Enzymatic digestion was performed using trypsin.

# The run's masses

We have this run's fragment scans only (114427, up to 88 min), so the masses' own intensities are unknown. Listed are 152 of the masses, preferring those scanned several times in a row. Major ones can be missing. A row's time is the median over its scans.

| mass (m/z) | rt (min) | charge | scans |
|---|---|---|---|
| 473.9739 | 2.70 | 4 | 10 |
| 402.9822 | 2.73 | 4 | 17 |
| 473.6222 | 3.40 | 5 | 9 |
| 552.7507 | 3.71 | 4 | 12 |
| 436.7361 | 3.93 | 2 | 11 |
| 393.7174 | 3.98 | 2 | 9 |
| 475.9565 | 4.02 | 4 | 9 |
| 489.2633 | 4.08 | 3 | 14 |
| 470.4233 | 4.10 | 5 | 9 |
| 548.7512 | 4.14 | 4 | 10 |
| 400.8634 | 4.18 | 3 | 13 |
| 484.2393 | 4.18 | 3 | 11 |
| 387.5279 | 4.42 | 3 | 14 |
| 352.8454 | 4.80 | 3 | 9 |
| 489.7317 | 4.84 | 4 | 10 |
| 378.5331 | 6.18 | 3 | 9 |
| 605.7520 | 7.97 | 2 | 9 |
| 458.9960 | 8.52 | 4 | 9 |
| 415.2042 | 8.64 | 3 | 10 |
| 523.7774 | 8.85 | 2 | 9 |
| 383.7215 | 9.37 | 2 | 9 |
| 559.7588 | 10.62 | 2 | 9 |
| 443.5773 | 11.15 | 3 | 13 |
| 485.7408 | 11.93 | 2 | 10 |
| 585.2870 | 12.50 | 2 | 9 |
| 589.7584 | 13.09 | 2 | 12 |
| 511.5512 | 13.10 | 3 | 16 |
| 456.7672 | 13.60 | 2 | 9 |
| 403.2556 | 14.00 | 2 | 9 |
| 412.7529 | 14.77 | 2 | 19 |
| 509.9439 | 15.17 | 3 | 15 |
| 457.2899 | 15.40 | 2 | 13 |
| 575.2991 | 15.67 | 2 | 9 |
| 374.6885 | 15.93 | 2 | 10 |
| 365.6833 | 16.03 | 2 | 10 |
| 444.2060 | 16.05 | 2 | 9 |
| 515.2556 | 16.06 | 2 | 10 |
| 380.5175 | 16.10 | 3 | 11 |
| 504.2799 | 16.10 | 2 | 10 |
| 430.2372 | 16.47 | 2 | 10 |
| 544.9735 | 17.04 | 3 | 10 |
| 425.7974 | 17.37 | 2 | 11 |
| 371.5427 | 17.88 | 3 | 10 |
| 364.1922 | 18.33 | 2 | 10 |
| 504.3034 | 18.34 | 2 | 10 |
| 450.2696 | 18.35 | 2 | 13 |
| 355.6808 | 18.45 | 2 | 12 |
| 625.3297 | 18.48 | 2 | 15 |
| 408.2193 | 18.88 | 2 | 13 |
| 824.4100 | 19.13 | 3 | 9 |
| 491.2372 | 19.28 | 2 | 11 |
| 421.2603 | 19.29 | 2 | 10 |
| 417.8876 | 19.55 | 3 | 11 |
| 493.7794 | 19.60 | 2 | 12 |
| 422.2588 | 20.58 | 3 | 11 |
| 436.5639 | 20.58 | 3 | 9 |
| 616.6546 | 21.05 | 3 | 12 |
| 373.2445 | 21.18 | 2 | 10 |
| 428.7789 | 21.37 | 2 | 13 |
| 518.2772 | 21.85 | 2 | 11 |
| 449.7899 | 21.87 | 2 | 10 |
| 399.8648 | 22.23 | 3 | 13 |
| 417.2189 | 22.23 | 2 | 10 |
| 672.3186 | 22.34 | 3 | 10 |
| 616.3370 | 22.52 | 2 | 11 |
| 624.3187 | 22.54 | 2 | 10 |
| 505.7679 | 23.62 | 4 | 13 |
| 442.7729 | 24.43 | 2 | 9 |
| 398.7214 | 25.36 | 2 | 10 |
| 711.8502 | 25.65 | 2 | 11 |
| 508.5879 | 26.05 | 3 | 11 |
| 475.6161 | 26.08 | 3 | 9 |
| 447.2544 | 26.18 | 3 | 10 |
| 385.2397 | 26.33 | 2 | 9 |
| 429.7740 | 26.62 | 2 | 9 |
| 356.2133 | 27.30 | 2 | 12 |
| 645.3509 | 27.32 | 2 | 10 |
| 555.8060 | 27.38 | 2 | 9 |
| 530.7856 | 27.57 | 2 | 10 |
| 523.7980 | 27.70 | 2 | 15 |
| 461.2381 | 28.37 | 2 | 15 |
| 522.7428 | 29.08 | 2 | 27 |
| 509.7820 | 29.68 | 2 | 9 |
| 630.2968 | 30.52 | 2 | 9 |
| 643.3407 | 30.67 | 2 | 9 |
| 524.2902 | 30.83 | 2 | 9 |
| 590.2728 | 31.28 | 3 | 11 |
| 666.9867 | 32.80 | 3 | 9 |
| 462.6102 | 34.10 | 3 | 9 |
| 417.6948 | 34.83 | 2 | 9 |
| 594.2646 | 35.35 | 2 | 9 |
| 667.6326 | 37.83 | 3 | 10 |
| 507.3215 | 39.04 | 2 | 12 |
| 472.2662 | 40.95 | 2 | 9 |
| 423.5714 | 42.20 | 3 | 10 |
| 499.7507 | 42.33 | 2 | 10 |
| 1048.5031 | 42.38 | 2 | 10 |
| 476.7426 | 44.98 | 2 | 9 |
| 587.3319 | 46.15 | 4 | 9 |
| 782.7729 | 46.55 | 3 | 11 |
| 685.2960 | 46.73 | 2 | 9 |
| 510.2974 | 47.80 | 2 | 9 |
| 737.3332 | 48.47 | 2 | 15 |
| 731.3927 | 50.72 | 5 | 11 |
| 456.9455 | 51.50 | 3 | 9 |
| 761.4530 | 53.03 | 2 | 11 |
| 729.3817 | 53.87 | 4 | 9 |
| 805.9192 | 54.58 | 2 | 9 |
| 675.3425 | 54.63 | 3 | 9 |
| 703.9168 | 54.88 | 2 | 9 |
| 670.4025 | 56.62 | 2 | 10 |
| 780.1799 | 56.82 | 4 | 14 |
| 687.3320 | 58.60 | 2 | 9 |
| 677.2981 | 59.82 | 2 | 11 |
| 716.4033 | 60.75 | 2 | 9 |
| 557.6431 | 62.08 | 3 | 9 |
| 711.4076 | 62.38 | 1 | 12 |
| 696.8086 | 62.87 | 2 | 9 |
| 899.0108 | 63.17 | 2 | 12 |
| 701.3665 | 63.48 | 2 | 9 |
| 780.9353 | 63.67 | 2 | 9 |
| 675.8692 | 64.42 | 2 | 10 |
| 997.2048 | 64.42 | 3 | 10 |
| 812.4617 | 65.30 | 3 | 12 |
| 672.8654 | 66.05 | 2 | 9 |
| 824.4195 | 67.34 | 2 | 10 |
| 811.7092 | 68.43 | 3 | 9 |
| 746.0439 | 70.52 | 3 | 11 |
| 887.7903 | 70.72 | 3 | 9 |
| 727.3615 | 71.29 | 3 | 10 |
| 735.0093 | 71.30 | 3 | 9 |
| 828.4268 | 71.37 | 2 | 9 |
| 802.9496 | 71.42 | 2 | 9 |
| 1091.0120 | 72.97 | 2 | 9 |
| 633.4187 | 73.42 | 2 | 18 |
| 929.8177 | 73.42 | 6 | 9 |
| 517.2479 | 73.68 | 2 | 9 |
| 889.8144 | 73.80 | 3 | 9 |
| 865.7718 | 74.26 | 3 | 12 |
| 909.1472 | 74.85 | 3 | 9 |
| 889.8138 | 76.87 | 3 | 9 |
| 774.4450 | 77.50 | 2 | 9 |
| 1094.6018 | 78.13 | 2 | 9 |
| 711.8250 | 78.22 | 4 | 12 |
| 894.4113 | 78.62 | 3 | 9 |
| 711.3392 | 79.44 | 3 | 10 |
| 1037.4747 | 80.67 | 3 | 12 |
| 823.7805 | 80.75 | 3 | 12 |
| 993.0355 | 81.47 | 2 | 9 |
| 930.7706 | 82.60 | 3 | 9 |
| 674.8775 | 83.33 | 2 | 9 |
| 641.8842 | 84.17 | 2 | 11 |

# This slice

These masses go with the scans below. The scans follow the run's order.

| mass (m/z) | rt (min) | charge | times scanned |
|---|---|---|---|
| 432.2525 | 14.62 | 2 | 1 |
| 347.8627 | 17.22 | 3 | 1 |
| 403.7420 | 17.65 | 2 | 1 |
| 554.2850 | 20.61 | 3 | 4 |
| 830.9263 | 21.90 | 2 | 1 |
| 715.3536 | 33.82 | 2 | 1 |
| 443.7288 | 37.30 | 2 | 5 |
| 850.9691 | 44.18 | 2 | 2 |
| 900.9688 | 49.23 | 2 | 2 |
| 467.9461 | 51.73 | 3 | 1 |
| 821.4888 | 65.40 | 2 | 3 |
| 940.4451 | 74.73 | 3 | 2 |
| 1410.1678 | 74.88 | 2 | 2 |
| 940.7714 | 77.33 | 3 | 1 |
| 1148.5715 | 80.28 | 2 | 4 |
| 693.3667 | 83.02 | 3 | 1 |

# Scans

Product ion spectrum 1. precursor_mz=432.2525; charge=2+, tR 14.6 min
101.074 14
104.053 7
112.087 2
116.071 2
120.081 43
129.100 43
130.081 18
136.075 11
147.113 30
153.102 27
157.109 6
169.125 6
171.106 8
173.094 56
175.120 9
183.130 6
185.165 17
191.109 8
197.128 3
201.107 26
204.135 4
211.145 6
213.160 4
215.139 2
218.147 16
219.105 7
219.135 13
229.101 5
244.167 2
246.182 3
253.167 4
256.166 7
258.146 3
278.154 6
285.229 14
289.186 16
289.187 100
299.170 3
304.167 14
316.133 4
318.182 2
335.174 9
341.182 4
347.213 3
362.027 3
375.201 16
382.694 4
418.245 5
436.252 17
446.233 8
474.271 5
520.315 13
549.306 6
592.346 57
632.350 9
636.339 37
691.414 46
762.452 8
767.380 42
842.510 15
Leading candidate: TAVGVFAAK
Probability correct: 99%
Other candidates: none found
Ions assigned:
101.074 14 unassigned
104.053 7 unassigned
112.087 2 unassigned
116.071 2 unassigned
120.081 43 immonium F
129.100 43 unassigned
130.081 18 unassigned
136.075 11 unassigned
147.113 30 y1
153.102 27 unassigned
157.109 6 unassigned
169.125 6 unassigned
171.106 8 unassigned
173.094 56 b2
175.120 9 unassigned
183.130 6 unassigned
185.165 17 unassigned
191.109 8 unassigned
197.128 3 unassigned
201.107 26 unassigned
204.135 4 unassigned
211.145 6 unassigned
213.160 4 unassigned
215.139 2 unassigned
218.147 16 y2
219.105 7 unassigned
219.135 13 unassigned
229.101 5 unassigned
244.167 2 a3
246.182 3 unassigned
253.167 4 unassigned
256.166 7 internal-VGV
258.146 3 unassigned
278.154 6 unassigned
285.229 14 unassigned
289.186 16 unassigned
289.187 100 y3
299.170 3 unassigned
304.167 14 internal-GVF
316.133 4 unassigned
318.182 2 internal-VFA
335.174 9 unassigned
341.182 4 unassigned
347.213 3 unassigned
362.027 3 unassigned
375.201 16 internal-GVFA
382.694 4 unassigned
418.245 5 y4-H2O
436.252 17 y4
446.233 8 unassigned
474.271 5 unassigned
520.315 13 unassigned
549.306 6 unassigned
592.346 57 y6
632.350 9 unassigned
636.339 37 unassigned
691.414 46 y7
762.452 8 y8
767.380 42 unassigned
842.510 15 unassigned

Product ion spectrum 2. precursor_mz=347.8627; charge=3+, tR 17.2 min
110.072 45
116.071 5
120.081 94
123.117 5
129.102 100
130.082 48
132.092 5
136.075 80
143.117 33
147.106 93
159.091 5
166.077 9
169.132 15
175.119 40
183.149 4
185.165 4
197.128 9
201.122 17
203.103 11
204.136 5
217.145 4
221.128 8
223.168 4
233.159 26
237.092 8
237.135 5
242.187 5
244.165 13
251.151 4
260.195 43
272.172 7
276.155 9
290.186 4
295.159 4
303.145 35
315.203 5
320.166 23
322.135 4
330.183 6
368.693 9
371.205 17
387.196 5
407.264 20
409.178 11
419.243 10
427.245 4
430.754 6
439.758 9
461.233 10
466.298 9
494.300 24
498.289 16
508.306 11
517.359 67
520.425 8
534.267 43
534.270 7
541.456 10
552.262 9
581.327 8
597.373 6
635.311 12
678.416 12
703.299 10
Leading candidate: YRVDTFIK
Probability correct: 99%
Other candidates: none found
Ions assigned:
110.072 45 unassigned
116.071 5 unassigned
120.081 94 immonium F
123.117 5 unassigned
129.102 100 y1-H2O
130.082 48 unassigned
132.092 5 unassigned
136.075 80 immonium Y
143.117 33 unassigned
147.106 93 unassigned
159.091 5 unassigned
166.077 9 unassigned
169.132 15 unassigned
175.119 40 unassigned
183.149 4 unassigned
185.165 4 unassigned
197.128 9 unassigned
201.122 17 b3-H2O 2+
203.103 11 unassigned
204.136 5 y3 2+
217.145 4 unassigned
221.128 8 unassigned
223.168 4 unassigned
233.159 26 unassigned
237.092 8 unassigned
237.135 5 unassigned
242.187 5 y2-H2O
244.165 13 unassigned
251.151 4 unassigned
260.195 43 y2
272.172 7 unassigned
276.155 9 unassigned
290.186 4 unassigned
295.159 4 unassigned
303.145 35 b2-NH3
315.203 5 unassigned
320.166 23 b2
322.135 4 unassigned
330.183 6 unassigned
368.693 9 unassigned
371.205 17 internal-RVD
387.196 5 unassigned
407.264 20 y3
409.178 11 unassigned
419.243 10 b3
427.245 4 unassigned
430.754 6 y7-H2O 2+
439.758 9 y7 2+
461.233 10 unassigned
466.298 9 unassigned
494.300 24 unassigned
498.289 16 unassigned
508.306 11 y4
517.359 67 unassigned
520.425 8 unassigned
534.267 43 b4
534.270 7 unassigned
541.456 10 unassigned
552.262 9 unassigned
581.327 8 unassigned
597.373 6 unassigned
635.311 12 b5
678.416 12 unassigned
703.299 10 unassigned

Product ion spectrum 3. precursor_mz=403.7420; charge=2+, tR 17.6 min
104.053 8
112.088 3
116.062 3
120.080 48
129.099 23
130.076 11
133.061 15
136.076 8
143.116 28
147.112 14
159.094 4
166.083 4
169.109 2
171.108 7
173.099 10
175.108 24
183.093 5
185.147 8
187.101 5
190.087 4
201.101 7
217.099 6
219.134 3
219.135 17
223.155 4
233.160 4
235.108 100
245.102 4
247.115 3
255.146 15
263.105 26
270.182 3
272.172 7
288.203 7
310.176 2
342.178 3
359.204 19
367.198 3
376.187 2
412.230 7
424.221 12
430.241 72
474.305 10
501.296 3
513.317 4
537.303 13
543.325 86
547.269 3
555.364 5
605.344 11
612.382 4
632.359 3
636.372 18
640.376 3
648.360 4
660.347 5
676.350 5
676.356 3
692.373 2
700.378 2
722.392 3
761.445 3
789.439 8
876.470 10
Leading candidate: GIVLGGYK
Probability correct: 90%
Other candidates: none found
Ions assigned:
104.053 8 unassigned
112.088 3 unassigned
116.062 3 unassigned
120.080 48 unassigned
129.099 23 unassigned
130.076 11 unassigned
133.061 15 unassigned
136.076 8 immonium Y
143.116 28 a2
147.112 14 y1
159.094 4 unassigned
166.083 4 unassigned
169.109 2 unassigned
171.108 7 unassigned
173.099 10 unassigned
175.108 24 unassigned
183.093 5 unassigned
185.147 8 unassigned
187.101 5 unassigned
190.087 4 unassigned
201.101 7 unassigned
217.099 6 unassigned
219.134 3 unassigned
219.135 17 unassigned
223.155 4 unassigned
233.160 4 unassigned
235.108 100 unassigned
245.102 4 unassigned
247.115 3 unassigned
255.146 15 unassigned
263.105 26 unassigned
270.182 3 b3
272.172 7 unassigned
288.203 7 unassigned
310.176 2 y2
342.178 3 unassigned
359.204 19 unassigned
367.198 3 y3
376.187 2 unassigned
412.230 7 unassigned
424.221 12 y4
430.241 72 unassigned
474.305 10 unassigned
501.296 3 unassigned
513.317 4 unassigned
537.303 13 y5
543.325 86 unassigned
547.269 3 unassigned
555.364 5 unassigned
605.344 11 unassigned
612.382 4 unassigned
632.359 3 unassigned
636.372 18 y6
640.376 3 unassigned
648.360 4 unassigned
660.347 5 unassigned
676.350 5 unassigned
676.356 3 unassigned
692.373 2 unassigned
700.378 2 unassigned
722.392 3 unassigned
761.445 3 unassigned
789.439 8 unassigned
876.470 10 unassigned

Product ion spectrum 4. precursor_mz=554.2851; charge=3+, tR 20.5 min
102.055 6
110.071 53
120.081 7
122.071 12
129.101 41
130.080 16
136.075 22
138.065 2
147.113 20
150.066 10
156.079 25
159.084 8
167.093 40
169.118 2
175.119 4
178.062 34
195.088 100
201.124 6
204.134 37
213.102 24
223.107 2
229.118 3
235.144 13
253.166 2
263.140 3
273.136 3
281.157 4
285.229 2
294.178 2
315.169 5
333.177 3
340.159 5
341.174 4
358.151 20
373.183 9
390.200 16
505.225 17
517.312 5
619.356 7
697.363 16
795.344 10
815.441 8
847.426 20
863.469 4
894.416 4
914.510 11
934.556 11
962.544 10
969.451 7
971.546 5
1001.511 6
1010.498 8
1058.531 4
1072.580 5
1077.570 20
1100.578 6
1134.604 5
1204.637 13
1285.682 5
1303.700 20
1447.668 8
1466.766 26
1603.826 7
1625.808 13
Leading candidate: GHYVSLRPFVN[+0.9840]GEGK
Probability correct: 90%
Other candidates: none found
Ions assigned:
102.055 6 immonium E
110.071 53 immonium H
120.081 7 immonium F
122.071 12 unassigned
129.101 41 y1-H2O
130.080 16 unassigned
136.075 22 immonium Y
138.065 2 unassigned
147.113 20 y1
150.066 10 unassigned
156.079 25 unassigned
159.084 8 unassigned
167.093 40 y3 2+
169.118 2 unassigned
175.119 4 unassigned
178.062 34 unassigned
195.088 100 b2
201.124 6 internal-SL
204.134 37 y2
213.102 24 unassigned
223.107 2 unassigned
229.118 3 unassigned
235.144 13 internal-YV-CO
253.166 2 unassigned
263.140 3 internal-YV
273.136 3 unassigned
281.157 4 unassigned
285.229 2 unassigned
294.178 2 unassigned
315.169 5 y3-H2O
333.177 3 y3
340.159 5 unassigned
341.174 4 unassigned
358.151 20 b3
373.183 9 unassigned
390.200 16 y4
505.225 17 y5
517.312 5 unassigned
619.356 7 unassigned
697.363 16 unassigned
795.344 10 unassigned
815.441 8 unassigned
847.426 20 unassigned
863.469 4 unassigned
894.416 4 unassigned
914.510 11 unassigned
934.556 11 unassigned
962.544 10 unassigned
969.451 7 unassigned
971.546 5 unassigned
1001.511 6 unassigned
1010.498 8 unassigned
1058.531 4 unassigned
1072.580 5 unassigned
1077.570 20 unassigned
1100.578 6 y10-NH3
1134.604 5 unassigned
1204.637 13 y11
1285.682 5 y12-H2O
1303.700 20 y12
1447.668 8 unassigned
1466.766 26 y13
1603.826 7 y14
1625.808 13 unassigned

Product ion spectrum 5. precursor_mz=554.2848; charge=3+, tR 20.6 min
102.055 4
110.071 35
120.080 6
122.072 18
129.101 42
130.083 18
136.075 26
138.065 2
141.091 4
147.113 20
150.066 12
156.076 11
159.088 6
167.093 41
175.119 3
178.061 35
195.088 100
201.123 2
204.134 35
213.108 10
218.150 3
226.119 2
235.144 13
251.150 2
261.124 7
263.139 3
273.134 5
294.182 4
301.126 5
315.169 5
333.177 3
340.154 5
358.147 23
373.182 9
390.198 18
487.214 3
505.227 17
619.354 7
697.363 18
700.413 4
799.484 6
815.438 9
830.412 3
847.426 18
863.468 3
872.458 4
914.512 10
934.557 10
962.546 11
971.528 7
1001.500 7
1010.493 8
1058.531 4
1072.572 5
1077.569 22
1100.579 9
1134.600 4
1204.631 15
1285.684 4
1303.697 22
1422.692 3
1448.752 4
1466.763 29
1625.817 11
The same precursor as scan 4 and at about the same time. Recurring here: scan 4's y2, y3, y3 2+, y4, y5, y11, y12 and y13.
Leading candidate: GHYVSLRPFVN[+0.9840]GEGK
Probability correct: 90%
Other candidates: none found
Ions assigned:
102.055 4 immonium E
110.071 35 immonium H
120.080 6 immonium F
122.072 18 unassigned
129.101 42 y1-H2O
130.083 18 unassigned
136.075 26 immonium Y
138.065 2 unassigned
141.091 4 unassigned
147.113 20 y1
150.066 12 unassigned
156.076 11 unassigned
159.088 6 unassigned
167.093 41 y3 2+
175.119 3 unassigned
178.061 35 unassigned
195.088 100 b2
201.123 2 internal-SL
204.134 35 y2
213.108 10 unassigned
218.150 3 unassigned
226.119 2 unassigned
235.144 13 internal-YV-CO
251.150 2 unassigned
261.124 7 unassigned
263.139 3 internal-YV
273.134 5 unassigned
294.182 4 unassigned
301.126 5 unassigned
315.169 5 y3-H2O
333.177 3 y3
340.154 5 unassigned
358.147 23 b3
373.182 9 unassigned
390.198 18 y4
487.214 3 y5-H2O
505.227 17 y5
619.354 7 unassigned
697.363 18 unassigned
700.413 4 unassigned
799.484 6 unassigned
815.438 9 unassigned
830.412 3 y8-H2O
847.426 18 unassigned
863.468 3 unassigned
872.458 4 unassigned
914.512 10 unassigned
934.557 10 unassigned
962.546 11 unassigned
971.528 7 unassigned
1001.500 7 unassigned
1010.493 8 unassigned
1058.531 4 unassigned
1072.572 5 unassigned
1077.569 22 unassigned
1100.579 9 y10-NH3
1134.600 4 unassigned
1204.631 15 y11
1285.684 4 y12-H2O
1303.697 22 y12
1422.692 3 unassigned
1448.752 4 y13-H2O
1466.763 29 y13
1625.817 11 unassigned

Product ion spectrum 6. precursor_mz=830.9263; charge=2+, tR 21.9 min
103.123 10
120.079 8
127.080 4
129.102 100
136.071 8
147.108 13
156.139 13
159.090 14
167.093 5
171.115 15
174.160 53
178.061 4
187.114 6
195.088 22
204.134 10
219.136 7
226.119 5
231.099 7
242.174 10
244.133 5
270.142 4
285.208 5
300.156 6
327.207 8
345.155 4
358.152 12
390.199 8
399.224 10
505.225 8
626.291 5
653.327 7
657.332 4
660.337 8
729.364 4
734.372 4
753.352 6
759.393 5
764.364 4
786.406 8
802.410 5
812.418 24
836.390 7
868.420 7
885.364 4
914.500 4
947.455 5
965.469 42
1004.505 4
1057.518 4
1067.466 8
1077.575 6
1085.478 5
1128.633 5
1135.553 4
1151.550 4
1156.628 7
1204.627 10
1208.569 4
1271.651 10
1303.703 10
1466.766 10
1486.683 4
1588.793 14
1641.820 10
The same neutral mass as scan 4, in a different charge state. Shared peaks include that scan's b2, b3, y2, y4, y5, y11, y12 and y13.
Leading candidate: GHYVSLRPFVN[+0.9840]GEGK
Probability correct: 99%
Other candidates: none found
Ions assigned:
103.123 10 unassigned
120.079 8 immonium F
127.080 4 unassigned
129.102 100 y1-H2O
136.071 8 unassigned
147.108 13 unassigned
156.139 13 unassigned
159.090 14 unassigned
167.093 5 a2
171.115 15 unassigned
174.160 53 unassigned
178.061 4 unassigned
187.114 6 unassigned
195.088 22 b2
204.134 10 y2
219.136 7 unassigned
226.119 5 unassigned
231.099 7 unassigned
242.174 10 unassigned
244.133 5 unassigned
270.142 4 unassigned
285.208 5 unassigned
300.156 6 unassigned
327.207 8 unassigned
345.155 4 unassigned
358.152 12 b3
390.199 8 y4
399.224 10 unassigned
505.225 8 y5
626.291 5 unassigned
653.327 7 unassigned
657.332 4 b6
660.337 8 unassigned
729.364 4 b13 2+
734.372 4 unassigned
753.352 6 unassigned
759.393 5 unassigned
764.364 4 unassigned
786.406 8 unassigned
802.410 5 y14 2+
812.418 24 unassigned
836.390 7 unassigned
868.420 7 unassigned
885.364 4 unassigned
914.500 4 unassigned
947.455 5 unassigned
965.469 42 unassigned
1004.505 4 unassigned
1057.518 4 unassigned
1067.466 8 unassigned
1077.575 6 unassigned
1085.478 5 unassigned
1128.633 5 a10
1135.553 4 unassigned
1151.550 4 unassigned
1156.628 7 b10
1204.627 10 y11
1208.569 4 unassigned
1271.651 10 b11
1303.703 10 y12
1466.766 10 y13
1486.683 4 unassigned
1588.793 14 unassigned
1641.820 10 unassigned

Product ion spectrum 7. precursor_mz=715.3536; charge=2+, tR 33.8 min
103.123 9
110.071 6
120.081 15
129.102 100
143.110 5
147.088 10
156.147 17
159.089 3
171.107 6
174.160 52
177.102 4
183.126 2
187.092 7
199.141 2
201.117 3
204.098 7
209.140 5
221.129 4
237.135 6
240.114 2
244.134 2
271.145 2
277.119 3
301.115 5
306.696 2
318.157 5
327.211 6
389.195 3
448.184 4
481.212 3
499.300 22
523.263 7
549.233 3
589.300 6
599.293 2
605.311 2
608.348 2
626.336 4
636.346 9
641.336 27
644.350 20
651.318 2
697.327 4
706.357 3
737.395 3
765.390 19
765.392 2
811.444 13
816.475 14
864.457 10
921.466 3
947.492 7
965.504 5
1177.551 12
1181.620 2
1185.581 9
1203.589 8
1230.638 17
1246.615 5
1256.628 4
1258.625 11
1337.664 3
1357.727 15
Leading candidate: HVTNALEVTFNGQ
Probability correct: 99%
Other candidates: none found
Ions assigned:
103.123 9 unassigned
110.071 6 immonium H
120.081 15 immonium F
129.102 100 unassigned
143.110 5 unassigned
147.088 10 unassigned
156.147 17 unassigned
159.089 3 unassigned
171.107 6 unassigned
174.160 52 unassigned
177.102 4 unassigned
183.126 2 unassigned
187.092 7 unassigned
199.141 2 unassigned
201.117 3 unassigned
204.098 7 y2
209.140 5 a2
221.129 4 unassigned
237.135 6 b2
240.114 2 unassigned
244.134 2 unassigned
271.145 2 unassigned
277.119 3 unassigned
301.115 5 y3-NH3
306.696 2 unassigned
318.157 5 unassigned
327.211 6 unassigned
389.195 3 unassigned
448.184 4 y4-NH3
481.212 3 unassigned
499.300 22 unassigned
523.263 7 b5
549.233 3 y5-NH3
589.300 6 unassigned
599.293 2 unassigned
605.311 2 unassigned
608.348 2 a6
626.336 4 unassigned
636.346 9 b6
641.336 27 unassigned
644.350 20 unassigned
651.318 2 unassigned
697.327 4 unassigned
706.357 3 parent-H2O 2+
737.395 3 a7
765.390 19 b7
765.392 2 unassigned
811.444 13 unassigned
816.475 14 unassigned
864.457 10 b8
921.466 3 unassigned
947.492 7 b9-H2O
965.504 5 b9
1177.551 12 unassigned
1181.620 2 unassigned
1185.581 9 unassigned
1203.589 8 unassigned
1230.638 17 unassigned
1246.615 5 unassigned
1256.628 4 unassigned
1258.625 11 unassigned
1337.664 3 unassigned
1357.727 15 unassigned

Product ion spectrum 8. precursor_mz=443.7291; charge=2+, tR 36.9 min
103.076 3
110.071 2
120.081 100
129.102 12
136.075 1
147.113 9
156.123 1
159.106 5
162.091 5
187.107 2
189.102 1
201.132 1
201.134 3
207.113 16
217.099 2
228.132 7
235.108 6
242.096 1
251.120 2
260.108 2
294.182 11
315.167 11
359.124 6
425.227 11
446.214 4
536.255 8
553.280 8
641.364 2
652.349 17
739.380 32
Leading candidate: FSVQMFK
Probability correct: 99%
Other candidates: none found
Ions assigned:
103.076 3 unassigned
110.071 2 unassigned
120.081 100 immonium F
129.102 12 y1-H2O
136.075 1 unassigned
147.113 9 y1
156.123 1 unassigned
159.106 5 unassigned
162.091 5 unassigned
187.107 2 internal-SV
189.102 1 unassigned
201.132 1 unassigned
201.134 3 unassigned
207.113 16 a2
217.099 2 b2-H2O
228.132 7 internal-VQ
235.108 6 b2
242.096 1 unassigned
251.120 2 unassigned
260.108 2 internal-QM
294.182 11 y2
315.167 11 internal-SVQ
359.124 6 unassigned
425.227 11 unassigned
446.214 4 unassigned
536.255 8 y4-NH3
553.280 8 y4
641.364 2 unassigned
652.349 17 y5
739.380 32 y6

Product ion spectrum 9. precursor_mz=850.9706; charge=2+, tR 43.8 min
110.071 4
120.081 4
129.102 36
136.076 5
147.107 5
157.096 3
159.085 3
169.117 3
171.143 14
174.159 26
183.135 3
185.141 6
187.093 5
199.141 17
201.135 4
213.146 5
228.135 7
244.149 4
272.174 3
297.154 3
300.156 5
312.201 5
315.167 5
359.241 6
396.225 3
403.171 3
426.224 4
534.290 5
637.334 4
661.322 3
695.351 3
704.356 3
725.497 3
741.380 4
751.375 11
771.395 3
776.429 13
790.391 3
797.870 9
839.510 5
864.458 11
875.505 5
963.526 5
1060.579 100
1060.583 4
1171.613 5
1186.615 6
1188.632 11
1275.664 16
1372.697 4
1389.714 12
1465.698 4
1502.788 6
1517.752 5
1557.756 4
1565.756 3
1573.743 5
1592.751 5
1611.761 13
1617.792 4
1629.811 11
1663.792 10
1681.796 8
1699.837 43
Leading candidate: VVLNSQPVLNYDALR
Probability correct: 99%
Other candidates: none found
Ions assigned:
110.071 4 unassigned
120.081 4 unassigned
129.102 36 unassigned
136.076 5 immonium Y
147.107 5 unassigned
157.096 3 unassigned
159.085 3 unassigned
169.117 3 unassigned
171.143 14 unassigned
174.159 26 unassigned
183.135 3 unassigned
185.141 6 unassigned
187.093 5 unassigned
199.141 17 b2
201.135 4 unassigned
213.146 5 unassigned
228.135 7 unassigned
244.149 4 unassigned
272.174 3 unassigned
297.154 3 internal-LNS-H2O
300.156 5 internal-DAL
312.201 5 unassigned
315.167 5 internal-LNS
359.241 6 y3
396.225 3 unassigned
403.171 3 unassigned
426.224 4 unassigned
534.290 5 unassigned
637.334 4 y5
661.322 3 unassigned
695.351 3 y12 2+
704.356 3 unassigned
725.497 3 unassigned
741.380 4 unassigned
751.375 11 y6
771.395 3 unassigned
776.429 13 unassigned
790.391 3 unassigned
797.870 9 unassigned
839.510 5 unassigned
864.458 11 y7
875.505 5 unassigned
963.526 5 y8
1060.579 100 y9
1060.583 4 unassigned
1171.613 5 y10-NH3
1186.615 6 unassigned
1188.632 11 y10
1275.664 16 y11
1372.697 4 y12-NH3
1389.714 12 y12
1465.698 4 unassigned
1502.788 6 y13
1517.752 5 unassigned
1557.756 4 unassigned
1565.756 3 unassigned
1573.743 5 unassigned
1592.751 5 unassigned
1611.761 13 unassigned
1617.792 4 unassigned
1629.811 11 unassigned
1663.792 10 unassigned
1681.796 8 unassigned
1699.837 43 unassigned

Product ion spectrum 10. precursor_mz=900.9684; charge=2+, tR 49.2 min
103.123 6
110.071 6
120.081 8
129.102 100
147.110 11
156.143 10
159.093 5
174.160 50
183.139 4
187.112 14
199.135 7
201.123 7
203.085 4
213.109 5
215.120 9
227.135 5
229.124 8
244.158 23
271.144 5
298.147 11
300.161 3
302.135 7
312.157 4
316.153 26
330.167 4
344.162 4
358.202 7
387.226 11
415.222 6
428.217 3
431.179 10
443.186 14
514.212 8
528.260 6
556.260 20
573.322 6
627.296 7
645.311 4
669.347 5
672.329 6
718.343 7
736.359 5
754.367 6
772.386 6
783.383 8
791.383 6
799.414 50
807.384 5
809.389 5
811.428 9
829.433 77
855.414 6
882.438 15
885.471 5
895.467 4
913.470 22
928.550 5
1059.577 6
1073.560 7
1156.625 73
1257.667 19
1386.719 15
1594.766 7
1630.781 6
Leading candidate: ISDVETPFLPESEIPK
Probability correct: 99%
Other candidates: none found
Ions assigned:
103.123 6 unassigned
110.071 6 unassigned
120.081 8 immonium F
129.102 100 y1-H2O
147.110 11 y1
156.143 10 unassigned
159.093 5 unassigned
174.160 50 unassigned
183.139 4 unassigned
187.112 14 unassigned
199.135 7 unassigned
201.123 7 b2
203.085 4 unassigned
213.109 5 unassigned
215.120 9 unassigned
227.135 5 y2-NH3
229.124 8 unassigned
244.158 23 unassigned
271.144 5 unassigned
298.147 11 unassigned
300.161 3 unassigned
302.135 7 internal-SDV
312.157 4 internal-VET-H2O
316.153 26 b3
330.167 4 internal-VET
344.162 4 unassigned
358.202 7 unassigned
387.226 11 a4
415.222 6 b4
428.217 3 unassigned
431.179 10 internal-SDVE
443.186 14 unassigned
514.212 8 unassigned
528.260 6 unassigned
556.260 20 internal-PESEI
573.322 6 y5
627.296 7 b6-H2O
645.311 4 b6
669.347 5 unassigned
672.329 6 unassigned
718.343 7 unassigned
736.359 5 unassigned
754.367 6 unassigned
772.386 6 unassigned
783.383 8 unassigned
791.383 6 unassigned
799.414 50 y7
807.384 5 unassigned
809.389 5 unassigned
811.428 9 unassigned
829.433 77 unassigned
855.414 6 unassigned
882.438 15 unassigned
885.471 5 unassigned
895.467 4 y8-NH3
913.470 22 unassigned
928.550 5 unassigned
1059.577 6 y9
1073.560 7 unassigned
1156.625 73 y10
1257.667 19 y11
1386.719 15 y12
1594.766 7 unassigned
1630.781 6 unassigned

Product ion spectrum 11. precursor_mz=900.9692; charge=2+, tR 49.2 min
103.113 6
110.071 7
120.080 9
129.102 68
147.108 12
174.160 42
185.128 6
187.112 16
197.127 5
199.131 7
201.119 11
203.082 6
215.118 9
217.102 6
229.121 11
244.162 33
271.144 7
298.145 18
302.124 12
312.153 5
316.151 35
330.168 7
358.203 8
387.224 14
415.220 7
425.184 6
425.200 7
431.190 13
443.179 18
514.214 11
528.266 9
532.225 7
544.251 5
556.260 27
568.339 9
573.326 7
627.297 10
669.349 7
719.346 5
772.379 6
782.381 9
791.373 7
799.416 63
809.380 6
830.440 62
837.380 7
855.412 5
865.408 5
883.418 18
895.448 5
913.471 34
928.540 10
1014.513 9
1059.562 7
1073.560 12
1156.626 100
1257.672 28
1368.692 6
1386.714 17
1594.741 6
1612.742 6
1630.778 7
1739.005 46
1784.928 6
Same precursor as scan 10 and at about the same time. The peaks in common include scan 10's b3, b4, y5, y7, y9, y10, y11 and y12.
Leading candidate: ISDVETPFLPESEIPK
Probability correct: 99%
Other candidates: none found
Ions assigned:
103.113 6 unassigned
110.071 7 unassigned
120.080 9 immonium F
129.102 68 y1-H2O
147.108 12 unassigned
174.160 42 unassigned
185.128 6 unassigned
187.112 16 unassigned
197.127 5 unassigned
199.131 7 unassigned
201.119 11 unassigned
203.082 6 unassigned
215.118 9 unassigned
217.102 6 unassigned
229.121 11 unassigned
244.162 33 y2
271.144 7 unassigned
298.145 18 b3-H2O
302.124 12 unassigned
312.153 5 internal-VET-H2O
316.151 35 b3
330.168 7 internal-VET
358.203 8 unassigned
387.224 14 a4
415.220 7 b4
425.184 6 unassigned
425.200 7 unassigned
431.190 13 unassigned
443.179 18 internal-PESE
514.214 11 unassigned
528.266 9 unassigned
532.225 7 unassigned
544.251 5 b5
556.260 27 internal-PESEI
568.339 9 unassigned
573.326 7 y5
627.297 10 b6-H2O
669.349 7 unassigned
719.346 5 unassigned
772.379 6 unassigned
782.381 9 y7-NH3
791.373 7 unassigned
799.416 63 y7
809.380 6 unassigned
830.440 62 unassigned
837.380 7 unassigned
855.412 5 unassigned
865.408 5 unassigned
883.418 18 unassigned
895.448 5 unassigned
913.471 34 unassigned
928.540 10 unassigned
1014.513 9 unassigned
1059.562 7 y9
1073.560 12 unassigned
1156.626 100 y10
1257.672 28 y11
1368.692 6 y12-H2O
1386.714 17 y12
1594.741 6 unassigned
1612.742 6 unassigned
1630.778 7 unassigned
1739.005 46 unassigned
1784.928 6 unassigned

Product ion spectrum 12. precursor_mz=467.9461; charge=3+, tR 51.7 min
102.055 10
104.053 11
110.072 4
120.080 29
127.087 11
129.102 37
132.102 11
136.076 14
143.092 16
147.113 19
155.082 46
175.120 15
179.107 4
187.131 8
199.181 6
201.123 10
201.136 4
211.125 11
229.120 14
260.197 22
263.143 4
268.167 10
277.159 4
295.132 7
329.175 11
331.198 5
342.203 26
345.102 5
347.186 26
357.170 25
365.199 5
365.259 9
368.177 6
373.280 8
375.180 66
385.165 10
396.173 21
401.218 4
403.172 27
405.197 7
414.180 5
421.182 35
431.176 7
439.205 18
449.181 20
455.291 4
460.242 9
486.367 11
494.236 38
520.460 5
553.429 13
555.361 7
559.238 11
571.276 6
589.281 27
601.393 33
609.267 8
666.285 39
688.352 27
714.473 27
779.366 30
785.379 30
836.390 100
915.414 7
Leading candidate: KTTEEVLDLILK
Probability correct: 99%
Other candidates: none found
Ions assigned:
102.055 10 immonium E
104.053 11 unassigned
110.072 4 unassigned
120.080 29 unassigned
127.087 11 unassigned
129.102 37 y1-H2O
132.102 11 unassigned
136.076 14 unassigned
143.092 16 unassigned
147.113 19 y1
155.082 46 unassigned
175.120 15 unassigned
179.107 4 unassigned
187.131 8 unassigned
199.181 6 unassigned
201.123 10 unassigned
201.136 4 unassigned
211.125 11 unassigned
229.120 14 unassigned
260.197 22 y2
263.143 4 unassigned
268.167 10 unassigned
277.159 4 unassigned
295.132 7 unassigned
329.175 11 unassigned
331.198 5 b3
342.203 26 unassigned
345.102 5 unassigned
347.186 26 unassigned
357.170 25 unassigned
365.199 5 unassigned
365.259 9 unassigned
368.177 6 unassigned
373.280 8 y3
375.180 66 unassigned
385.165 10 unassigned
396.173 21 unassigned
401.218 4 b7 2+
403.172 27 unassigned
405.197 7 unassigned
414.180 5 unassigned
421.182 35 unassigned
431.176 7 unassigned
439.205 18 unassigned
449.181 20 unassigned
455.291 4 unassigned
460.242 9 b4
486.367 11 y4
494.236 38 unassigned
520.460 5 unassigned
553.429 13 unassigned
555.361 7 unassigned
559.238 11 unassigned
571.276 6 b5-H2O
589.281 27 b5
601.393 33 y5
609.267 8 unassigned
666.285 39 unassigned
688.352 27 b6
714.473 27 y6
779.366 30 unassigned
785.379 30 unassigned
836.390 100 unassigned
915.414 7 unassigned

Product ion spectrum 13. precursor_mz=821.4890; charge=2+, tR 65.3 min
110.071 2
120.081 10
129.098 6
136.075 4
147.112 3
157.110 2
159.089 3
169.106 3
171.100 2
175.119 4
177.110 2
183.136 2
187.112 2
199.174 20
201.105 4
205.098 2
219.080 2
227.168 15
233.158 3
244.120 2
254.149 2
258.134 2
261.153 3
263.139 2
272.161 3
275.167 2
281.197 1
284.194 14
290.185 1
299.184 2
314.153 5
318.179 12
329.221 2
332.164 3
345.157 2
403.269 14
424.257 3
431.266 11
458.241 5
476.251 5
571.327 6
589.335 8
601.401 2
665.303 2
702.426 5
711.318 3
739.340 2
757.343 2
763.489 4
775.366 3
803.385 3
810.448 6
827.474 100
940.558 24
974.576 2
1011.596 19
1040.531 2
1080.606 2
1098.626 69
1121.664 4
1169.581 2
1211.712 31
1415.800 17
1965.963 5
Leading candidate: LIGFISAIPTNLQVR
Probability correct: 99%
Other candidates: none found
Ions assigned:
110.071 2 unassigned
120.081 10 immonium F
129.098 6 unassigned
136.075 4 unassigned
147.112 3 unassigned
157.110 2 y1-H2O
159.089 3 unassigned
169.106 3 unassigned
171.100 2 unassigned
175.119 4 y1
177.110 2 unassigned
183.136 2 unassigned
187.112 2 unassigned
199.174 20 unassigned
201.105 4 unassigned
205.098 2 internal-GF
219.080 2 unassigned
227.168 15 unassigned
233.158 3 unassigned
244.120 2 unassigned
254.149 2 internal-ISA-H2O
258.134 2 unassigned
261.153 3 unassigned
263.139 2 unassigned
272.161 3 internal-ISA
275.167 2 unassigned
281.197 1 unassigned
284.194 14 b3
290.185 1 unassigned
299.184 2 unassigned
314.153 5 unassigned
318.179 12 internal-IGF
329.221 2 unassigned
332.164 3 unassigned
345.157 2 unassigned
403.269 14 a4
424.257 3 unassigned
431.266 11 b4
458.241 5 unassigned
476.251 5 unassigned
571.327 6 unassigned
589.335 8 unassigned
601.401 2 unassigned
665.303 2 unassigned
702.426 5 unassigned
711.318 3 unassigned
739.340 2 unassigned
757.343 2 unassigned
763.489 4 unassigned
775.366 3 unassigned
803.385 3 unassigned
810.448 6 y7-NH3
827.474 100 y7
940.558 24 y8
974.576 2 unassigned
1011.596 19 y9
1040.531 2 unassigned
1080.606 2 unassigned
1098.626 69 y10
1121.664 4 unassigned
1169.581 2 unassigned
1211.712 31 y11
1415.800 17 y13
1965.963 5 unassigned

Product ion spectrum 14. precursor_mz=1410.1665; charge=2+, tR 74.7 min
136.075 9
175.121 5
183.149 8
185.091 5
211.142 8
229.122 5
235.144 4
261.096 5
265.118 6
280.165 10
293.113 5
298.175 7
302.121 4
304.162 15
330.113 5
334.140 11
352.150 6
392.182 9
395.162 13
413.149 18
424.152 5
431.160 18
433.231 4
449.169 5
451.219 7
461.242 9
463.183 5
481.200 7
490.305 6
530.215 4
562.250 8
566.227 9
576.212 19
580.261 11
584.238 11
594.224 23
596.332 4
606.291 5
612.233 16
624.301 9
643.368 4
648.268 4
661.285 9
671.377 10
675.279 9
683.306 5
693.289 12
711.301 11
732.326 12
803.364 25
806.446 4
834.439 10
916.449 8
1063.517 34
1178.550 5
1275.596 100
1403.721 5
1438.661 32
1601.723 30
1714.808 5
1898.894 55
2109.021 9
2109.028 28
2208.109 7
Leading candidate: EMSTYVPLPSIYYPDFIAANQDER
Probability correct: 99%
Other candidates: none found
Ions assigned:
136.075 9 immonium Y
175.121 5 y1
183.149 8 internal-PL-CO
185.091 5 internal-PS
211.142 8 internal-PL
229.122 5 unassigned
235.144 4 unassigned
261.096 5 unassigned
265.118 6 internal-TY
280.165 10 internal-LPS-H2O
293.113 5 unassigned
298.175 7 internal-LPS
302.121 4 unassigned
304.162 15 y2
330.113 5 b3-H2O
334.140 11 internal-STY-H2O
352.150 6 internal-STY
392.182 9 unassigned
395.162 13 unassigned
413.149 18 unassigned
424.152 5 unassigned
431.160 18 b4-H2O
433.231 4 unassigned
449.169 5 b4
451.219 7 internal-STYV
461.242 9 internal-TYVP
463.183 5 unassigned
481.200 7 unassigned
490.305 6 unassigned
530.215 4 y4-NH3
562.250 8 unassigned
566.227 9 unassigned
576.212 19 unassigned
580.261 11 unassigned
584.238 11 a5
594.224 23 b5-H2O
596.332 4 unassigned
606.291 5 unassigned
612.233 16 b5
624.301 9 internal-PSIYY
643.368 4 unassigned
648.268 4 unassigned
661.285 9 y5
671.377 10 internal-PLPSIY
675.279 9 unassigned
683.306 5 a6
693.289 12 b6-H2O
711.301 11 b6
732.326 12 y6
803.364 25 y7
806.446 4 unassigned
834.439 10 unassigned
916.449 8 y8
1063.517 34 y9
1178.550 5 y10
1275.596 100 y11
1403.721 5 unassigned
1438.661 32 y12
1601.723 30 y13
1714.808 5 y14
1898.894 55 y16
2109.021 9 unassigned
2109.028 28 y18
2208.109 7 y19

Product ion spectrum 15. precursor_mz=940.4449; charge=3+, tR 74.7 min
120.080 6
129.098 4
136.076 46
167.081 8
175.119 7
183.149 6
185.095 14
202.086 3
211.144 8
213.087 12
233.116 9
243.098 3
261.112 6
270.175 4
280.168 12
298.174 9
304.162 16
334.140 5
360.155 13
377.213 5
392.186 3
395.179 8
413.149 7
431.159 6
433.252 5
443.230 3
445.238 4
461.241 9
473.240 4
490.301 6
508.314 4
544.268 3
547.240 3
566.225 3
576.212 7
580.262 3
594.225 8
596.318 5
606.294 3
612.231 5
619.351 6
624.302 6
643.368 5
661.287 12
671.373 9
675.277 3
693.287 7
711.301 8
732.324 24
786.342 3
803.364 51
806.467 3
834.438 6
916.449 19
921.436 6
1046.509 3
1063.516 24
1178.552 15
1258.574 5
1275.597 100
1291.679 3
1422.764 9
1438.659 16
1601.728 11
The same neutral mass as scan 14, in a different charge state and at about the same time. Recurring here: scan 14's y6, y7, y8, y9, y10, y11, y12 and y13.
Leading candidate: EMSTYVPLPSIYYPDFIAANQDER
Probability correct: 99%
Other candidates: none found
Ions assigned:
120.080 6 immonium F
129.098 4 unassigned
136.076 46 immonium Y
167.081 8 unassigned
175.119 7 y1
183.149 6 internal-PL-CO
185.095 14 unassigned
202.086 3 unassigned
211.144 8 internal-PL
213.087 12 internal-PD
233.116 9 unassigned
243.098 3 unassigned
261.112 6 unassigned
270.175 4 unassigned
280.168 12 internal-LPS-H2O
298.174 9 internal-LPS
304.162 16 y2
334.140 5 unassigned
360.155 13 internal-PDF
377.213 5 unassigned
392.186 3 unassigned
395.179 8 unassigned
413.149 7 unassigned
431.159 6 b4-H2O
433.252 5 unassigned
443.230 3 unassigned
445.238 4 unassigned
461.241 9 internal-TYVP
473.240 4 internal-PDFI
490.301 6 unassigned
508.314 4 internal-PLPSI
544.268 3 unassigned
547.240 3 y4
566.225 3 unassigned
576.212 7 unassigned
580.262 3 unassigned
594.225 8 b5-H2O
596.318 5 unassigned
606.294 3 unassigned
612.231 5 b5
619.351 6 unassigned
624.302 6 internal-PSIYY
643.368 5 unassigned
661.287 12 y5
671.373 9 internal-PLPSIY
675.277 3 unassigned
693.287 7 b6-H2O
711.301 8 b6
732.324 24 y6
786.342 3 y7-NH3
803.364 51 y7
806.467 3 unassigned
834.438 6 unassigned
916.449 19 y8
921.436 6 b8
1046.509 3 unassigned
1063.516 24 y9
1178.552 15 y10
1258.574 5 y11-NH3
1275.597 100 y11
1291.679 3 unassigned
1422.764 9 unassigned
1438.659 16 y12
1601.728 11 y13

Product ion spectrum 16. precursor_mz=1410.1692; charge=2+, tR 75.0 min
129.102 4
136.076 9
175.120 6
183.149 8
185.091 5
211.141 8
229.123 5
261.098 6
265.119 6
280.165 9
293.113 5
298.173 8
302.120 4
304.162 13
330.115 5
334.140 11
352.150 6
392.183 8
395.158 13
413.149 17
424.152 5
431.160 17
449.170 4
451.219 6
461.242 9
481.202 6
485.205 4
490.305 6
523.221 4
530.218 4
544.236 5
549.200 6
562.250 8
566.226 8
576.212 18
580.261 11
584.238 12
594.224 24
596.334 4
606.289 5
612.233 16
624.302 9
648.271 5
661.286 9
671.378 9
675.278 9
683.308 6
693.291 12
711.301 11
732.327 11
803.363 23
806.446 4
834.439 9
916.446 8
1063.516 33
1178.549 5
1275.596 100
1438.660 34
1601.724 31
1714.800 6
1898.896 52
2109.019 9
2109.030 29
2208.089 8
Same precursor as scan 14 and at about the same time. The peaks in common include that scan's y10, y11, y12, y13, y14, y16, y18 and y19.
Leading candidate: EMSTYVPLPSIYYPDFIAANQDER
Probability correct: 99%
Other candidates: none found
Ions assigned:
129.102 4 unassigned
136.076 9 immonium Y
175.120 6 y1
183.149 8 unassigned
185.091 5 internal-PS
211.141 8 unassigned
229.123 5 unassigned
261.098 6 unassigned
265.119 6 internal-TY
280.165 9 unassigned
293.113 5 unassigned
298.173 8 unassigned
302.120 4 unassigned
304.162 13 y2
330.115 5 b3-H2O
334.140 11 internal-STY-H2O
352.150 6 internal-STY
392.183 8 unassigned
395.158 13 unassigned
413.149 17 unassigned
424.152 5 unassigned
431.160 17 b4-H2O
449.170 4 b4
451.219 6 internal-STYV
461.242 9 internal-TYVP
481.202 6 unassigned
485.205 4 unassigned
490.305 6 unassigned
523.221 4 internal-YPDF
530.218 4 y4-NH3
544.236 5 unassigned
549.200 6 unassigned
562.250 8 unassigned
566.226 8 unassigned
576.212 18 unassigned
580.261 11 unassigned
584.238 12 a5
594.224 24 b5-H2O
596.334 4 unassigned
606.289 5 unassigned
612.233 16 b5
624.302 9 internal-PSIYY
648.271 5 unassigned
661.286 9 y5
671.378 9 internal-PLPSIY
675.278 9 unassigned
683.308 6 a6
693.291 12 b6-H2O
711.301 11 b6
732.327 11 y6
803.363 23 y7
806.446 4 unassigned
834.439 9 unassigned
916.446 8 y8
1063.516 33 y9
1178.549 5 y10
1275.596 100 y11
1438.660 34 y12
1601.724 31 y13
1714.800 6 y14
1898.896 52 y16
2109.019 9 unassigned
2109.030 29 y18
2208.089 8 y19

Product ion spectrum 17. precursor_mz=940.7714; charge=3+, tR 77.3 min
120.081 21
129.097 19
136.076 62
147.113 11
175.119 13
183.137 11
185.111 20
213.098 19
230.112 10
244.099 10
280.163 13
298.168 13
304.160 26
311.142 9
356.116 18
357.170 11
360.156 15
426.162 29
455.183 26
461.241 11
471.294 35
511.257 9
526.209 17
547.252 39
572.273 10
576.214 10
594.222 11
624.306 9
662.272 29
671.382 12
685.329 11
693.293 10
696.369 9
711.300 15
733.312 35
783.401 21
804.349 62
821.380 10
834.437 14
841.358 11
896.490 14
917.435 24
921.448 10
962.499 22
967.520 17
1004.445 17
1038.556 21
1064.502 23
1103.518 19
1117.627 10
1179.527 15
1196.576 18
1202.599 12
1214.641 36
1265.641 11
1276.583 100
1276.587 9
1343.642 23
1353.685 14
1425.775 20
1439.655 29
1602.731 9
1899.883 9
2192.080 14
Compared with scan 16, the neutral mass is about 0.97 Da heavier. The peaks in common include that scan's b6, y1 and y2. Moved by the same mass: scan 16's y6 to 733.312, y7 to 804.349, y8 to 917.435, y9 to 1064.502, y10 to 1179.527.
Leading candidate: EMSTYVPLPSIYYPDFIAAN[+0.9840]QDER
Probability correct: 98%
Other candidates: none found
Ions assigned:
120.081 21 immonium F
129.097 19 unassigned
136.076 62 immonium Y
147.113 11 unassigned
175.119 13 y1
183.137 11 unassigned
185.111 20 unassigned
213.098 19 unassigned
230.112 10 unassigned
244.099 10 unassigned
280.163 13 unassigned
298.168 13 unassigned
304.160 26 y2
311.142 9 unassigned
356.116 18 unassigned
357.170 11 unassigned
360.156 15 internal-PDF
426.162 29 unassigned
455.183 26 unassigned
461.241 11 internal-TYVP
471.294 35 unassigned
511.257 9 unassigned
526.209 17 unassigned
547.252 39 y4
572.273 10 unassigned
576.214 10 unassigned
594.222 11 b5-H2O
624.306 9 internal-PSIYY
662.272 29 y5
671.382 12 internal-PLPSIY
685.329 11 unassigned
693.293 10 b6-H2O
696.369 9 unassigned
711.300 15 b6
733.312 35 y6
783.401 21 unassigned
804.349 62 y7
821.380 10 unassigned
834.437 14 unassigned
841.358 11 unassigned
896.490 14 unassigned
917.435 24 y8
921.448 10 b8
962.499 22 unassigned
967.520 17 unassigned
1004.445 17 unassigned
1038.556 21 unassigned
1064.502 23 y9
1103.518 19 unassigned
1117.627 10 unassigned
1179.527 15 y10
1196.576 18 unassigned
1202.599 12 unassigned
1214.641 36 unassigned
1265.641 11 unassigned
1276.583 100 y11
1276.587 9 unassigned
1343.642 23 unassigned
1353.685 14 unassigned
1425.775 20 unassigned
1439.655 29 y12
1602.731 9 y13
1899.883 9 y16
2192.080 14 y19-NH3

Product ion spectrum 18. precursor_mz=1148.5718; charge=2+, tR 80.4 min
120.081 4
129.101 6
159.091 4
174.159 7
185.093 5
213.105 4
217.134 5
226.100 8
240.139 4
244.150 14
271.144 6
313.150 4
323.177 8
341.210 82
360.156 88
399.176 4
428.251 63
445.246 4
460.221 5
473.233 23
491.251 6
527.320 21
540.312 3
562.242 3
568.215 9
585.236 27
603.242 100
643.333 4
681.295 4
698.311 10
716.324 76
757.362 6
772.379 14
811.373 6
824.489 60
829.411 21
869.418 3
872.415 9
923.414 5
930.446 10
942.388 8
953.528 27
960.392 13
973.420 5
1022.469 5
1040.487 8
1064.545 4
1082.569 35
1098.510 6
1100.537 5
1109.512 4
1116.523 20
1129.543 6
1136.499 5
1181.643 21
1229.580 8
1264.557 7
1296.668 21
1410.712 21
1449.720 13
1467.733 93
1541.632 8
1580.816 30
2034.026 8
Leading candidate: [+42.0106]-SNPFDLLGNDVEEPTVVSPPK
Probability correct: 99%
Other candidates: none found
Ions assigned:
120.081 4 immonium F
129.101 6 y1-H2O
159.091 4 unassigned
174.159 7 unassigned
185.093 5 internal-SP
213.105 4 unassigned
217.134 5 unassigned
226.100 8 unassigned
240.139 4 unassigned
244.150 14 unassigned
271.144 6 unassigned
313.150 4 a3
323.177 8 unassigned
341.210 82 unassigned
360.156 88 internal-PFD
399.176 4 unassigned
428.251 63 y4
445.246 4 unassigned
460.221 5 unassigned
473.233 23 unassigned
491.251 6 unassigned
527.320 21 y5
540.312 3 unassigned
562.242 3 unassigned
568.215 9 unassigned
585.236 27 b5-H2O
603.242 100 b5
643.333 4 unassigned
681.295 4 unassigned
698.311 10 b6-H2O
716.324 76 b6
757.362 6 unassigned
772.379 14 unassigned
811.373 6 unassigned
824.489 60 y8
829.411 21 b7
869.418 3 unassigned
872.415 9 unassigned
923.414 5 unassigned
930.446 10 unassigned
942.388 8 unassigned
953.528 27 y9
960.392 13 unassigned
973.420 5 unassigned
1022.469 5 unassigned
1040.487 8 unassigned
1064.545 4 unassigned
1082.569 35 y10
1098.510 6 unassigned
1100.537 5 unassigned
1109.512 4 unassigned
1116.523 20 unassigned
1129.543 6 unassigned
1136.499 5 unassigned
1181.643 21 y11
1229.580 8 unassigned
1264.557 7 unassigned
1296.668 21 y12
1410.712 21 y13
1449.720 13 y14-H2O
1467.733 93 y14
1541.632 8 unassigned
1580.816 30 y15
2034.026 8 unassigned

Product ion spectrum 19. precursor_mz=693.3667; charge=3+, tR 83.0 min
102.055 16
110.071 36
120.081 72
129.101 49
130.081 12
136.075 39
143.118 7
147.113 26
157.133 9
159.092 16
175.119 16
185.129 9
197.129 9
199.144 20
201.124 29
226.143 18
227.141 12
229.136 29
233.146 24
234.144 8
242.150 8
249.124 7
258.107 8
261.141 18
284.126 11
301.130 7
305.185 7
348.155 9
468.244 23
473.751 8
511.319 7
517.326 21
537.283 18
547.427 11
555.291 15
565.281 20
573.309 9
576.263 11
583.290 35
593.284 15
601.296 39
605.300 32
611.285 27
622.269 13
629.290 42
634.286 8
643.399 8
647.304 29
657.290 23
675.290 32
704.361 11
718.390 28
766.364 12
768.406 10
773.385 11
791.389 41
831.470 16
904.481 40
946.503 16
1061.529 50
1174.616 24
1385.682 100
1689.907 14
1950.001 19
Leading candidate: KPYSLDSLLDDLLHYASK
Probability correct: 99%
Other candidates: none found
Ions assigned:
102.055 16 unassigned
110.071 36 immonium H
120.081 72 unassigned
129.101 49 y1-H2O
130.081 12 unassigned
136.075 39 immonium Y
143.118 7 unassigned
147.113 26 y1
157.133 9 unassigned
159.092 16 unassigned
175.119 16 unassigned
185.129 9 unassigned
197.129 9 unassigned
199.144 20 unassigned
201.124 29 unassigned
226.143 18 unassigned
227.141 12 unassigned
229.136 29 unassigned
233.146 24 unassigned
234.144 8 y2
242.150 8 unassigned
249.124 7 unassigned
258.107 8 unassigned
261.141 18 unassigned
284.126 11 unassigned
301.130 7 unassigned
305.185 7 y3
348.155 9 internal-PYS
468.244 23 y4
473.751 8 y8 2+
511.319 7 unassigned
517.326 21 unassigned
537.283 18 unassigned
547.427 11 unassigned
555.291 15 unassigned
565.281 20 unassigned
573.309 9 unassigned
576.263 11 internal-PYSLD
583.290 35 unassigned
593.284 15 unassigned
601.296 39 unassigned
605.300 32 y5
611.285 27 unassigned
622.269 13 unassigned
629.290 42 unassigned
634.286 8 unassigned
643.399 8 unassigned
647.304 29 unassigned
657.290 23 unassigned
675.290 32 unassigned
704.361 11 b6
718.390 28 y6
766.364 12 unassigned
768.406 10 unassigned
773.385 11 b7-H2O
791.389 41 b7
831.470 16 y7
904.481 40 b8
946.503 16 y8
1061.529 50 y9
1174.616 24 y10
1385.682 100 unassigned
1689.907 14 unassigned
1950.001 19 y17

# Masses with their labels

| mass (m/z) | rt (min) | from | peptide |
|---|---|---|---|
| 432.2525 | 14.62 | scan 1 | TAVGVFAAK |
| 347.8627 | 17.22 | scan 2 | YRVDTFIK |
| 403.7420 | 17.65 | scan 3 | GIVLGGYK |
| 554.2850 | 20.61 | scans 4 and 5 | GHYVSLRPFVN[+0.9840]GEGK |
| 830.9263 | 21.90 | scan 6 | GHYVSLRPFVN[+0.9840]GEGK |
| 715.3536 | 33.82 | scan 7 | HVTNALEVTFNGQ |
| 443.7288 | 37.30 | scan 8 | FSVQMFK |
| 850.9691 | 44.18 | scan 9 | VVLNSQPVLNYDALR |
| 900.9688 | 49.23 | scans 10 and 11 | ISDVETPFLPESEIPK |
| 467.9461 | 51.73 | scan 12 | KTTEEVLDLILK |
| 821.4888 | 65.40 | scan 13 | LIGFISAIPTNLQVR |
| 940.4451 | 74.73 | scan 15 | EMSTYVPLPSIYYPDFIAANQDER |
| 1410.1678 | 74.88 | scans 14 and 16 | EMSTYVPLPSIYYPDFIAANQDER |
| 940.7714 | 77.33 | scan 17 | EMSTYVPLPSIYYPDFIAAN[+0.9840]QDER |
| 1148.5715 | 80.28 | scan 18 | [+42.0106]-SNPFDLLGNDVEEPTVVSPPK |
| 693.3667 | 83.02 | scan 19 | KPYSLDSLLDDLLHYASK |